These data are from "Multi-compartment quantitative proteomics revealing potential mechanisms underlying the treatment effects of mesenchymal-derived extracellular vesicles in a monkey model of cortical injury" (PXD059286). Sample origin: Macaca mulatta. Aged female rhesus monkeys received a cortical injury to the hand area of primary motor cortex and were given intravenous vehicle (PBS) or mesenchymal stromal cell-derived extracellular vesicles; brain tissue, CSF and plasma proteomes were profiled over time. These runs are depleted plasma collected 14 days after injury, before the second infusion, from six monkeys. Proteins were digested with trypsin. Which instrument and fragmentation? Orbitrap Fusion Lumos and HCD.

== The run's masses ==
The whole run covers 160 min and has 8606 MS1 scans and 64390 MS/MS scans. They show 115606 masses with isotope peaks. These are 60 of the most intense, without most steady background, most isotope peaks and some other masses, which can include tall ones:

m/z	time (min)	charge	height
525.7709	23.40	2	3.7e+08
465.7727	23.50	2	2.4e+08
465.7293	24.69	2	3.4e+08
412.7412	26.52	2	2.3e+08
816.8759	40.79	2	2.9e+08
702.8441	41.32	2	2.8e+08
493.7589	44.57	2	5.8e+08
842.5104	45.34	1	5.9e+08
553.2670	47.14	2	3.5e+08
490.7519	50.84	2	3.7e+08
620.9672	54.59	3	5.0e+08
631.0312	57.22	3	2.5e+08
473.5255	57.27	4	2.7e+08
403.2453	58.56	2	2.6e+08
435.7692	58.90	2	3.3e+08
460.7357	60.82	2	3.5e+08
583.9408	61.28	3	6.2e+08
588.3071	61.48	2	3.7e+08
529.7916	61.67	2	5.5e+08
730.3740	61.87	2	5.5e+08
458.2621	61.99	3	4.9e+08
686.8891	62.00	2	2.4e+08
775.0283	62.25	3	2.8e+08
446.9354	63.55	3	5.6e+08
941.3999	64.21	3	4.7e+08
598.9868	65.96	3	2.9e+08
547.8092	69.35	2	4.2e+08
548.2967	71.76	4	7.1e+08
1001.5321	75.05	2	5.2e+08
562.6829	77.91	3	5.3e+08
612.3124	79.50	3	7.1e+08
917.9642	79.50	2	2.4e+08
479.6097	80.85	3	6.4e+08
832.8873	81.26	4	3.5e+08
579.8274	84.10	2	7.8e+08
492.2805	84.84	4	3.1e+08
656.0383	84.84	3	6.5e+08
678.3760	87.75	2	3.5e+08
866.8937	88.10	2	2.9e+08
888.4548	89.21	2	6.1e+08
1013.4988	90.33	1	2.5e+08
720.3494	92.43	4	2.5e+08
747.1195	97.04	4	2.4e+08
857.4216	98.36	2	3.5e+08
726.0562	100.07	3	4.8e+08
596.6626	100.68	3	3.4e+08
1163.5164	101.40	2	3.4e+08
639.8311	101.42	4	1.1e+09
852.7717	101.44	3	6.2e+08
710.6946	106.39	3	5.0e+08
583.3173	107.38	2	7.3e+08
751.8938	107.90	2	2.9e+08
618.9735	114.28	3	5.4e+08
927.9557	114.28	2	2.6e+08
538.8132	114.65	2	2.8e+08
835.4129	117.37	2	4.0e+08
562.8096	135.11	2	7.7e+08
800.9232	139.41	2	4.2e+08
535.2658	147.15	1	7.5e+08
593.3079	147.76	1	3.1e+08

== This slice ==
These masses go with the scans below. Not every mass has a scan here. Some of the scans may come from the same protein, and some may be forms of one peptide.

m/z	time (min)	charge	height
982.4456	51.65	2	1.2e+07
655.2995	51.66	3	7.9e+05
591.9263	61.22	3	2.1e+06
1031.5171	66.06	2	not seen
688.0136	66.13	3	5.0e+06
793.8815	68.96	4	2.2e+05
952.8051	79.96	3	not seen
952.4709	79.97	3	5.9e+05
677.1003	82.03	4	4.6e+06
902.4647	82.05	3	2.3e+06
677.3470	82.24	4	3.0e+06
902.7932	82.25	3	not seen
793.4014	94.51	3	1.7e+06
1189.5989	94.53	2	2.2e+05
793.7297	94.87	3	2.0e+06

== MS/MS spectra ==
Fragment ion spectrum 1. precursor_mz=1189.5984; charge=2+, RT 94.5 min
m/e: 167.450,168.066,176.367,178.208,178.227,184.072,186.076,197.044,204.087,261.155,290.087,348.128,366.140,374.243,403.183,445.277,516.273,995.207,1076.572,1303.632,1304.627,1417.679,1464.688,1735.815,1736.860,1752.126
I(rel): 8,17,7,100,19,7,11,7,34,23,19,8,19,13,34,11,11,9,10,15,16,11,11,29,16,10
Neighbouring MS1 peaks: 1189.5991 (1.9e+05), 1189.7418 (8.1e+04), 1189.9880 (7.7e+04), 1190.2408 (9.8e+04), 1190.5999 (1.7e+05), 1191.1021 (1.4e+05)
Sequence: SSIDIKNGFISESQYTYALNK
Est. probability: 90%
Protein: Complement factor H (CFH, H9H3P6)
What each peak is:
mz,ion
261.155,y2
374.243,y3
445.277,y4
1303.632,y11
403.183,b4
516.273,b5
1304.627,y11+i

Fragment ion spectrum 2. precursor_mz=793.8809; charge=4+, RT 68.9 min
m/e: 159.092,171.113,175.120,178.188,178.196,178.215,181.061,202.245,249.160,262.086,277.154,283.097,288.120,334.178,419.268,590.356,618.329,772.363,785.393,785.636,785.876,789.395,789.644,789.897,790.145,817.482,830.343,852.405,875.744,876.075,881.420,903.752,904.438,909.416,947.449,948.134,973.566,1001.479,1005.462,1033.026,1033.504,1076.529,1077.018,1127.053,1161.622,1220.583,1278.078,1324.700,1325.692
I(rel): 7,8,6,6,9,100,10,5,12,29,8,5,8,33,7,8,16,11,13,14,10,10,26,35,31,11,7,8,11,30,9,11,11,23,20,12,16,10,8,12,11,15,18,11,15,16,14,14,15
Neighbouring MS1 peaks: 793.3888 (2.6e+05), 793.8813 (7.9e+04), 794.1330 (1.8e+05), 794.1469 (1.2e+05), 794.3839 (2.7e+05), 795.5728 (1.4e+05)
Sequence: LGYITADGETSGSITC[+57.0215]RKN[+0.9840]GWSAQPTC[+57.0215]IK
Est. probability: 75%
Alternative assignments: none of these (25%)
Protein: Complement factor H (CFH, H9H3P6), if the peptide is right
What each peak is:
mz,ion
618.329,y5
904.438,y8
1033.026,y18²⁺
1076.529,y19²⁺
1127.053,y20²⁺
875.744,y24³⁺
909.416,y25³⁺
1001.479,y27³⁺
171.113,b2
334.178,b3
1278.078,b24²⁺
852.405,b24³⁺
947.449,b18-NH3²⁺
1033.504,b20-NH3²⁺
789.395,precursor-H2O⁴⁺
789.644,precursor-NH3⁴⁺
288.120,int. TAD
159.092,immonium W
789.897,precursor-NH3⁴⁺+i
790.145,precursor-NH3⁴⁺+2i
876.075,y24³⁺+i

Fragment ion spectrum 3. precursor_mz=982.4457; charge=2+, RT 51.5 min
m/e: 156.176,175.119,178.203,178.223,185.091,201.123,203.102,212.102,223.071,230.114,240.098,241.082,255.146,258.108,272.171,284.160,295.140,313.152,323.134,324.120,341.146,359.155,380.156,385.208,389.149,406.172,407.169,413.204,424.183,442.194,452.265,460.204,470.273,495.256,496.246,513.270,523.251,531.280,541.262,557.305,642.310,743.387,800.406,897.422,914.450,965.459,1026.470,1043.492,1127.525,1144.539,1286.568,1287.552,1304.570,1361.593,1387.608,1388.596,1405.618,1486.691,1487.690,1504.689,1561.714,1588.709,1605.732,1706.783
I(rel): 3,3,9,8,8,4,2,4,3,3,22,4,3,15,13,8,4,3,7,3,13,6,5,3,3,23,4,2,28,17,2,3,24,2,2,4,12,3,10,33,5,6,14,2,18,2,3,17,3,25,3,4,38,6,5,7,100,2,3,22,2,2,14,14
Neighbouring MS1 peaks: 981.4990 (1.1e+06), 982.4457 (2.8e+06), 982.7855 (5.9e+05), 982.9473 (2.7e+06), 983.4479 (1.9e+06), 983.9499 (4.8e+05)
Sequence: EQTTVTC[+57.0215]TENGWSPTPR
Est. probability: 99%
Protein: Complement factor H (CFH, H9H3P6)
What each peak is:
mz,ion
175.119,y1
272.171,y2
470.273,y4
557.305,y5
743.387,y6
800.406,y7
914.450,y8
1043.492,y9
1144.539,y10
1304.570,y11
1405.618,y12
1504.689,y13
1605.732,y14
1706.783,y15
258.108,b2
359.155,b3
460.204,b4
255.146,y2-NH3
452.265,y4-H2O
897.422,y8-NH3
1026.470,y9-NH3
1286.568,y11-H2O
1287.552,y11-NH3
1387.608,y12-H2O
1388.596,y12-NH3
1588.709,y14-NH3
240.098,b2-H2O
241.082,b2-NH3
341.146,b3-H2O
442.194,b4-H2O
541.262,b5-H2O
642.310,b6-H2O
230.114,a2
185.091,int. SP
201.123,int. TV
203.102,int. TT

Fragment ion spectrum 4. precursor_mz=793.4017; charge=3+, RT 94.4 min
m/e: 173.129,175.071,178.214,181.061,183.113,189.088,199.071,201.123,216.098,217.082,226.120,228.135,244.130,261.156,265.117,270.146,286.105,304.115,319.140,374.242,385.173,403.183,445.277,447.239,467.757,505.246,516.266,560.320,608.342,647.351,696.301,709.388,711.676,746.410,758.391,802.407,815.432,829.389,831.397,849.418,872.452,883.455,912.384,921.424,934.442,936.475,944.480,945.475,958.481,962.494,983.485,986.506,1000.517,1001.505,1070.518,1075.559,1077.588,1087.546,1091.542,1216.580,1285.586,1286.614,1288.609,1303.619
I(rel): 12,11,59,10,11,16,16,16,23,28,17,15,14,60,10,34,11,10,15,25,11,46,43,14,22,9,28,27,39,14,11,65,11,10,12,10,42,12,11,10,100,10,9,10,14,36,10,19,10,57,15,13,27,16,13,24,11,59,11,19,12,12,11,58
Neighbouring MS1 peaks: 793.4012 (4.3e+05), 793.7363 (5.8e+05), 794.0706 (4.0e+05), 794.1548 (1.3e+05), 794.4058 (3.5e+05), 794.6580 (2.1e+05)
Same neutral mass as scan 1, in a different charge state and at about the same time. Recurring here: scan 1's b4, b5, y2, y3, y4 and y11.
Sequence: SSIDIKNGFISESQYTYALNK
Est. probability: 99%
Protein: Complement factor H (CFH, H9H3P6)
What each peak is:
mz,ion
261.156,y2
374.242,y3
445.277,y4
608.342,y5
709.388,y6
872.452,y7
1000.517,y8
1087.546,y9
1216.580,y10
1303.619,y11
175.071,b2
403.183,b4
516.266,b5
815.432,b8
962.494,b9
244.130,y2-NH3
983.485,y8-NH3
1070.518,y9-NH3
270.146,b3-H2O
385.173,b4-H2O
944.480,b9-H2O
945.475,b9-NH3
173.129,int. SI-CO
183.113,int. SI-H2O
189.088,int. SE-CO
199.071,int. SE-H2O
201.123,int. SI
216.098,int. SQ
217.082,int. SE
228.135,int. LN
265.117,int. YT
286.105,int. SES-H2O
304.115,int. SES
319.140,int. NGF

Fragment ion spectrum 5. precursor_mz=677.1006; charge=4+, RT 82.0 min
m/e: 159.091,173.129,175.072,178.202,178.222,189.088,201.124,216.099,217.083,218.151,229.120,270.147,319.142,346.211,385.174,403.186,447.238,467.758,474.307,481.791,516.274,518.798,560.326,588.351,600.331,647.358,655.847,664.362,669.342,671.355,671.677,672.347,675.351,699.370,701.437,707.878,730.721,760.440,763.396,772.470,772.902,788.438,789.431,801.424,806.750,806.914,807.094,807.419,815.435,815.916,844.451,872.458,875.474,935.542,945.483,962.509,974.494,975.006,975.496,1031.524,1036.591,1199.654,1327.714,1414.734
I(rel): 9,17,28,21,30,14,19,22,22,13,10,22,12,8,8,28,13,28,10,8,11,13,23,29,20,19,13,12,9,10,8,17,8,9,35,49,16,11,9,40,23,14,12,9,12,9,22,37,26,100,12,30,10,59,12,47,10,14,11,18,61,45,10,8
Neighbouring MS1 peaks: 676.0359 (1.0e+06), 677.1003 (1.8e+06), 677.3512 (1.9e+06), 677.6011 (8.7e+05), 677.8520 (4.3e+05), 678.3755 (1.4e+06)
Against scan 4, the neutral mass is about 327.19 Da heavier. Recurring here: that scan's b2, b4, b5, b8 and b9. Shifted by that mass: that scan's y2 to 588.351 (y5 here), y3 to 701.437 (y6 here), y4 to 772.470 (y7 here), y5 to 935.542 (y8 here), y6 to 1036.591 (y9 here).
Sequence: SSIDIKNGFISESQYTYALNKQAK
Est. probability: 99%
Protein: Complement factor H (CFH, H9H3P6)
What each peak is:
mz,ion
218.151,y2
346.211,y3
474.307,y4
588.351,y5
701.437,y6
772.470,y7
935.542,y8
1036.591,y9
518.798,y9²⁺
1199.654,y10
600.331,y10²⁺
1327.714,y11
664.362,y11²⁺
1414.734,y12
707.878,y12²⁺
815.916,y14²⁺
872.458,y15²⁺
974.494,y17²⁺
1031.524,y18²⁺
730.721,y19³⁺
806.750,y21³⁺
844.451,y22³⁺
175.072,b2
403.186,b4
516.274,b5
815.435,b8
962.509,b9
201.124,y2-NH3
655.847,y11-NH3²⁺
699.370,y12-NH3²⁺
763.396,y13-H2O²⁺
806.914,y14-H2O²⁺
270.147,b3-H2O
385.174,b4-H2O
945.483,b9-NH3
189.088,int. SE-CO
216.099,int. SQ
217.083,int. SE
229.120,int. ID
319.142,int. NGF
447.238,int. KNGF

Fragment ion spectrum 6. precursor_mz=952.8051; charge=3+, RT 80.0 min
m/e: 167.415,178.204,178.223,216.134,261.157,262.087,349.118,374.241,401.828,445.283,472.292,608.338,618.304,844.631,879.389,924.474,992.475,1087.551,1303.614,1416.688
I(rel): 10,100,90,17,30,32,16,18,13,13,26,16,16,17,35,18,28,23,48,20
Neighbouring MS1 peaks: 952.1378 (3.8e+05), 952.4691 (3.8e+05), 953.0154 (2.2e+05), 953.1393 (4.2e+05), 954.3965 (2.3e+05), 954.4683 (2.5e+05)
Sequence: TC[+57.0215]SKSSIDIKNGFISESQYTYALNK as its M+2 isotope
Est. probability: 85%
Alternative assignments: none of these (15%)
Protein: Complement factor H (CFH, H9H3P6)
What each peak is:
mz,ion
261.157,y2
374.241,y3
445.283,y4
608.338,y5
1087.551,y9
1303.614,y11
1416.688,y12
262.087,b2
349.118,b3
879.389,b8
992.475,b9
216.134,int. SK

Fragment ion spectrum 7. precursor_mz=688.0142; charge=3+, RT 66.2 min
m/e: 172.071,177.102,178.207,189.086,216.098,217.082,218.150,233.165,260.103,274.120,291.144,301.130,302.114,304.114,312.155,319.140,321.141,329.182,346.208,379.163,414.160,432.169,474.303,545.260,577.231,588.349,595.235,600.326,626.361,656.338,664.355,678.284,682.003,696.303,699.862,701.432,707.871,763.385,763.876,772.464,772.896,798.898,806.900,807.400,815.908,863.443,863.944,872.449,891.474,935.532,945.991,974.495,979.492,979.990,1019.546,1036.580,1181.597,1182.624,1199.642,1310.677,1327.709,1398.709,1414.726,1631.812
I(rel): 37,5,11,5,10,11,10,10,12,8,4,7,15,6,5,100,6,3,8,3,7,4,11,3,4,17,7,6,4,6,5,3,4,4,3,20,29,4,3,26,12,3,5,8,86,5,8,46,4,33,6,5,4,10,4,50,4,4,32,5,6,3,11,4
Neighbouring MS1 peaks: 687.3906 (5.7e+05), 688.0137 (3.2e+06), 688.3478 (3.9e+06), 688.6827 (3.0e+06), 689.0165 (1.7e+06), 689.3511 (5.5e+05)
Compared with scan 5, this peptide measures about 643.35 Da lighter. The peaks in common include scan 5's y10²⁺, y11, y11²⁺, y12, y12²⁺, y14²⁺, y15²⁺ and y17²⁺.
Sequence: NGFISESQYTYALNKQAK
Est. probability: 99%
Protein: Complement factor H (CFH, H9H3P6)
What each peak is:
mz,ion
218.150,y2
346.208,y3
474.303,y4
588.349,y5
701.432,y6
772.464,y7
935.532,y8
1036.580,y9
1199.642,y10
600.326,y10²⁺
1327.709,y11
664.355,y11²⁺
1414.726,y12
707.871,y12²⁺
815.908,y14²⁺
872.449,y15²⁺
945.991,y16²⁺
974.495,y17²⁺
172.071,b2
319.140,b3
329.182,y3-NH3
1019.546,y9-NH3
1182.624,y10-NH3
1310.677,y11-NH3
763.385,y13-H2O²⁺
763.876,y13-NH3²⁺
806.900,y14-H2O²⁺
807.400,y14-NH3²⁺
863.443,y15-H2O²⁺
863.944,y15-NH3²⁺
301.130,b3-H2O
302.114,b3-NH3
291.144,a3
189.086,int. SE-CO
216.098,int. SQ
217.082,int. SE
304.114,int. SES
379.163,int. SQY

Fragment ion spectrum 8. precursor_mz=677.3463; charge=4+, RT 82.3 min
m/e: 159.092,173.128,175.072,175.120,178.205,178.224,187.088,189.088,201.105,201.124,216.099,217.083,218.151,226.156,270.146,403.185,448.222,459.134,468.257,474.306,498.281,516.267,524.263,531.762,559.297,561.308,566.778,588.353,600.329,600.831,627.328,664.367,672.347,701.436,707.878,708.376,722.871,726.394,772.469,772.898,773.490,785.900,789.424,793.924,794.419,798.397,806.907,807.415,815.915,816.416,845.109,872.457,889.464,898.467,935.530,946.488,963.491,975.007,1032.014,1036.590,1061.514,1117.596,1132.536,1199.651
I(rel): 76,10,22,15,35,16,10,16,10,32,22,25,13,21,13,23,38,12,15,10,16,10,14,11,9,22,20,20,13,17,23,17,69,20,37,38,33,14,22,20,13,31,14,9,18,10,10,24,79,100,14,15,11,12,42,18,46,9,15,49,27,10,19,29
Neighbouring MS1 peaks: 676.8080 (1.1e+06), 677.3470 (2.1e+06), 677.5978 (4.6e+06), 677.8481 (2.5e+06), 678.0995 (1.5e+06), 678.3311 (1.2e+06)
Compared with scan 5, the neutral mass is about 0.98 Da heavier. Shared peaks include scan 5's y8, y9, y10, y10²⁺, y11²⁺, y12²⁺, y14²⁺ and y15²⁺. Shifted by that mass, divided by the ion's charge: scan 5's b8 to 816.416, b9 to 963.491, y18²⁺ to 1032.014.
Sequence: SSIDIKN[+0.9840]GFISESQYTYALNKQAK
Est. probability: 95%
Protein: Complement factor H (CFH, H9H3P6)
What each peak is:
mz,ion
218.151,y2
474.306,y4
588.353,y5
701.436,y6
772.469,y7
935.530,y8
1036.590,y9
1199.651,y10
600.329,y10²⁺
664.367,y11²⁺
707.878,y12²⁺
815.915,y14²⁺
872.457,y15²⁺
1032.014,y18²⁺
175.072,b2
403.185,b4
516.267,b5
816.416,b8
963.491,b9
201.124,y2-NH3
806.907,y14-H2O²⁺
807.415,y14-NH3²⁺
270.146,b3-H2O
627.328,b6-NH3
798.397,b8-H2O
189.088,int. SE-CO
216.099,int. SQ
217.083,int. SE
448.222,int. KN[+0.9840]GF
600.831,y10²⁺+i
708.376,y12²⁺+i

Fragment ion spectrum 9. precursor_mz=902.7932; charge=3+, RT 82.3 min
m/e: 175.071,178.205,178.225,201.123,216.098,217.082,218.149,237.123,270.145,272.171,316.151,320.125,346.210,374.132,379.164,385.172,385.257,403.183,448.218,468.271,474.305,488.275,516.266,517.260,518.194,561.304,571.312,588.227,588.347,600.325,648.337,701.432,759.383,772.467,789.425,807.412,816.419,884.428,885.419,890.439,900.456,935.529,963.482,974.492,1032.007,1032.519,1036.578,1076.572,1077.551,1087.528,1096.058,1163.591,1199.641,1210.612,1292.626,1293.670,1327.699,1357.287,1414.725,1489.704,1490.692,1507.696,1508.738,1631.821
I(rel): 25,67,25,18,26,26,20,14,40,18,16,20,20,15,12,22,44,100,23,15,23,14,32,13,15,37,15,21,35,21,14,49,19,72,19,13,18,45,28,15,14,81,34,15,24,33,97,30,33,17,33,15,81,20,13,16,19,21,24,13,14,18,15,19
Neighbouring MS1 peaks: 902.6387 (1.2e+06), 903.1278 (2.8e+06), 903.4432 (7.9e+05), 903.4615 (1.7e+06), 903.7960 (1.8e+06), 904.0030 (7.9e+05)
Same neutral mass as scan 8, at another charge and at about the same time. Shared peaks include that scan's y5, y6, y7, y8, y9, y10, y10²⁺ and y18²⁺.
Sequence: SSIDIKN[+0.9840]GFISESQYTYALNKQAK
Est. probability: 99%
Protein: Complement factor H (CFH, H9H3P6)
What each peak is:
mz,ion
218.149,y2
346.210,y3
474.305,y4
588.347,y5
701.432,y6
772.467,y7
935.529,y8
468.271,y8²⁺
1036.578,y9
1199.641,y10
600.325,y10²⁺
1327.699,y11
1414.725,y12
974.492,y17²⁺
1032.007,y18²⁺
1096.058,y19²⁺
175.071,b2
403.183,b4
516.266,b5
759.383,b7
816.419,b8
963.482,b9
1076.572,b10
1163.591,b11
1292.626,b12
201.123,y2-NH3
571.312,y5-NH3
1087.528,y19-NH3²⁺
270.145,b3-H2O
385.172,b4-H2O
1489.704,b14-H2O
1490.692,b14-NH3
488.275,a5
216.098,int. SQ
217.082,int. SE
316.151,int. SID
320.125,int. N[+0.9840]GF
379.164,int. SQY
448.218,int. KN[+0.9840]GF

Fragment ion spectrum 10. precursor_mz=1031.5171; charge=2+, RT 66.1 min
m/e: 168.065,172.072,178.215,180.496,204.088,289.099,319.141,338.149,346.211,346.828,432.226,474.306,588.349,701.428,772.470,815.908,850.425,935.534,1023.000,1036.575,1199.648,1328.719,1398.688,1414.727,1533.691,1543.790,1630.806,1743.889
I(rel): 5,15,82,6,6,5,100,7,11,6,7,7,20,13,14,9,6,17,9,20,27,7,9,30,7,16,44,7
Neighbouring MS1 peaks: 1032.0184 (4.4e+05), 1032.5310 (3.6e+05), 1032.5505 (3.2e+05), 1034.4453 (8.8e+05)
Same neutral mass as scan 7, at another charge and at about the same time. Recurring here: scan 7's y5, y6, y7, y8, y9, y10, y12 and y14²⁺.
Sequence: NGFISESQYTYALNKQAK
Est. probability: 99%
Protein: Complement factor H (CFH, H9H3P6)
What each peak is:
mz,ion
346.211,y3
474.306,y4
588.349,y5
701.428,y6
772.470,y7
935.534,y8
1036.575,y9
1199.648,y10
1414.727,y12
1543.790,y13
1630.806,y14
815.908,y14²⁺
1743.889,y15
172.072,b2
319.141,b3
432.226,b4
1023.000,precursor-NH3²⁺

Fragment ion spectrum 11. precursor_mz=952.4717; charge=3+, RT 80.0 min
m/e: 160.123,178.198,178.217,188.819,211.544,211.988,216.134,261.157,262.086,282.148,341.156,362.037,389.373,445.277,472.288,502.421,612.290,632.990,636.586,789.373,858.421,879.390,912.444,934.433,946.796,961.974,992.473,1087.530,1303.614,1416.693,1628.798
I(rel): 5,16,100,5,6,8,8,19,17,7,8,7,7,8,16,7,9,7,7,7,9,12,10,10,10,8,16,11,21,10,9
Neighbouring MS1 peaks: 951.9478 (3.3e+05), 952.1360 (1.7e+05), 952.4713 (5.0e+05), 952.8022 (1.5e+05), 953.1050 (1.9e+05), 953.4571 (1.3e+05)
Sequence: TC[+57.0215]SKSSIDIKNGFISESQYTYALNK as its M+1 isotope
Est. probability: 90%
Protein: Complement factor H (CFH, H9H3P6)
What each peak is:
mz,ion
261.157,y2
445.277,y4
1087.530,y9
1303.614,y11
1416.693,y12
262.086,b2
879.390,b8
992.473,b9

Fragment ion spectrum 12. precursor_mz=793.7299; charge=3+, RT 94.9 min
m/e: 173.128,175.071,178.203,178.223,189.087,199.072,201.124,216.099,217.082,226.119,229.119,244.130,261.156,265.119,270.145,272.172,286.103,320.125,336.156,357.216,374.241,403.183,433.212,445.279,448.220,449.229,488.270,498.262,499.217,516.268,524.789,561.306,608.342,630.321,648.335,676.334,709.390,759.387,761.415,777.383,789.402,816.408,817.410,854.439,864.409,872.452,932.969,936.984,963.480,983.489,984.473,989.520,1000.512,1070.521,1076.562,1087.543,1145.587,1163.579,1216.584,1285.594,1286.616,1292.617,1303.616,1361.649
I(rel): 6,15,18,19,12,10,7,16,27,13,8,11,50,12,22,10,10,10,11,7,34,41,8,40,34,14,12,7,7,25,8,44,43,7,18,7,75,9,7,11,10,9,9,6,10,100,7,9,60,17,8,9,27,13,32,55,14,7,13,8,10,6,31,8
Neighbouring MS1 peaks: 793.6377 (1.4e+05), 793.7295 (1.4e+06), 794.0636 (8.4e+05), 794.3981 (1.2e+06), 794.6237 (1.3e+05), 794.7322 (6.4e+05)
Relative to scan 4, this peptide measures about 0.98 Da heavier. The peaks in common include scan 4's y4, y5, y6, y7, y8, y9, y10 and y11. Shifted by that mass: scan 4's b8 to 816.408, b9 to 963.480.
Sequence: SSIDIKN[+0.9840]GFISESQYTYALNK
Est. probability: 95%
Protein: Complement factor H (CFH, H9H3P6)
What each peak is:
mz,ion
261.156,y2
374.241,y3
445.279,y4
608.342,y5
709.390,y6
872.452,y7
1000.512,y8
1087.543,y9
1216.584,y10
1303.616,y11
175.071,b2
403.183,b4
516.268,b5
759.387,b7
816.408,b8
963.480,b9
1076.562,b10
244.130,y2-NH3
357.216,y3-NH3
854.439,y7-H2O
983.489,y8-NH3
1070.521,y9-NH3
1285.594,y11-H2O
270.145,b3-H2O
498.262,b5-H2O
1145.587,b11-H2O
1361.649,b13-H2O
488.270,a5
173.128,int. SI-CO
189.087,int. SE-CO
199.072,int. SE-H2O
201.124,int. SI
216.099,int. SQ
217.082,int. SE
229.119,int. ID
265.119,int. YT
320.125,int. N[+0.9840]GF
336.156,int. TYA
433.212,int. N[+0.9840]GFI
448.220,int. KN[+0.9840]GF
499.217,int. YTYA
817.410,b8+i

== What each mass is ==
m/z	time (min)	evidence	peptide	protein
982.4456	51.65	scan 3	EQTTVTC[+57.0215]TENGWSPTPR	CFH
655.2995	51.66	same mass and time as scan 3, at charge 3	EQTTVTC[+57.0215]TENGWSPTPR	CFH
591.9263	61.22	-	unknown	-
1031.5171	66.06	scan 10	NGFISESQYTYALNKQAK	CFH
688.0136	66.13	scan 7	NGFISESQYTYALNKQAK	CFH
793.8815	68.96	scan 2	LGYITADGETSGSITC[+57.0215]RKN[+0.9840]GWSAQPTC[+57.0215]IK (uncertain)	CFH, if the peptide is right
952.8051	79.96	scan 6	TC[+57.0215]SKSSIDIKNGFISESQYTYALNK as its M+2 isotope	CFH
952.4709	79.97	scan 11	TC[+57.0215]SKSSIDIKNGFISESQYTYALNK as its M+1 isotope	CFH
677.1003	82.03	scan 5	SSIDIKNGFISESQYTYALNKQAK	CFH
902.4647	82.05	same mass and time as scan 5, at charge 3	SSIDIKNGFISESQYTYALNKQAK	CFH
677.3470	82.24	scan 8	SSIDIKN[+0.9840]GFISESQYTYALNKQAK	CFH
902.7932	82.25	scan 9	SSIDIKN[+0.9840]GFISESQYTYALNKQAK	CFH
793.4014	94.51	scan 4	SSIDIKNGFISESQYTYALNK	CFH
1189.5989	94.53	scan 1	SSIDIKNGFISESQYTYALNK	CFH
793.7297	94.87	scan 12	SSIDIKN[+0.9840]GFISESQYTYALNK	CFH

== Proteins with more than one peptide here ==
- Scans 1, 3, 4, 5, 6, 7, 8, 9, 10, 11 and 12: 5 peptides of Complement factor H (CFH, H9H3P6). These scans cover residues 425-441 and 447-474 of its 1235 residues. Scan 2 may belong here too.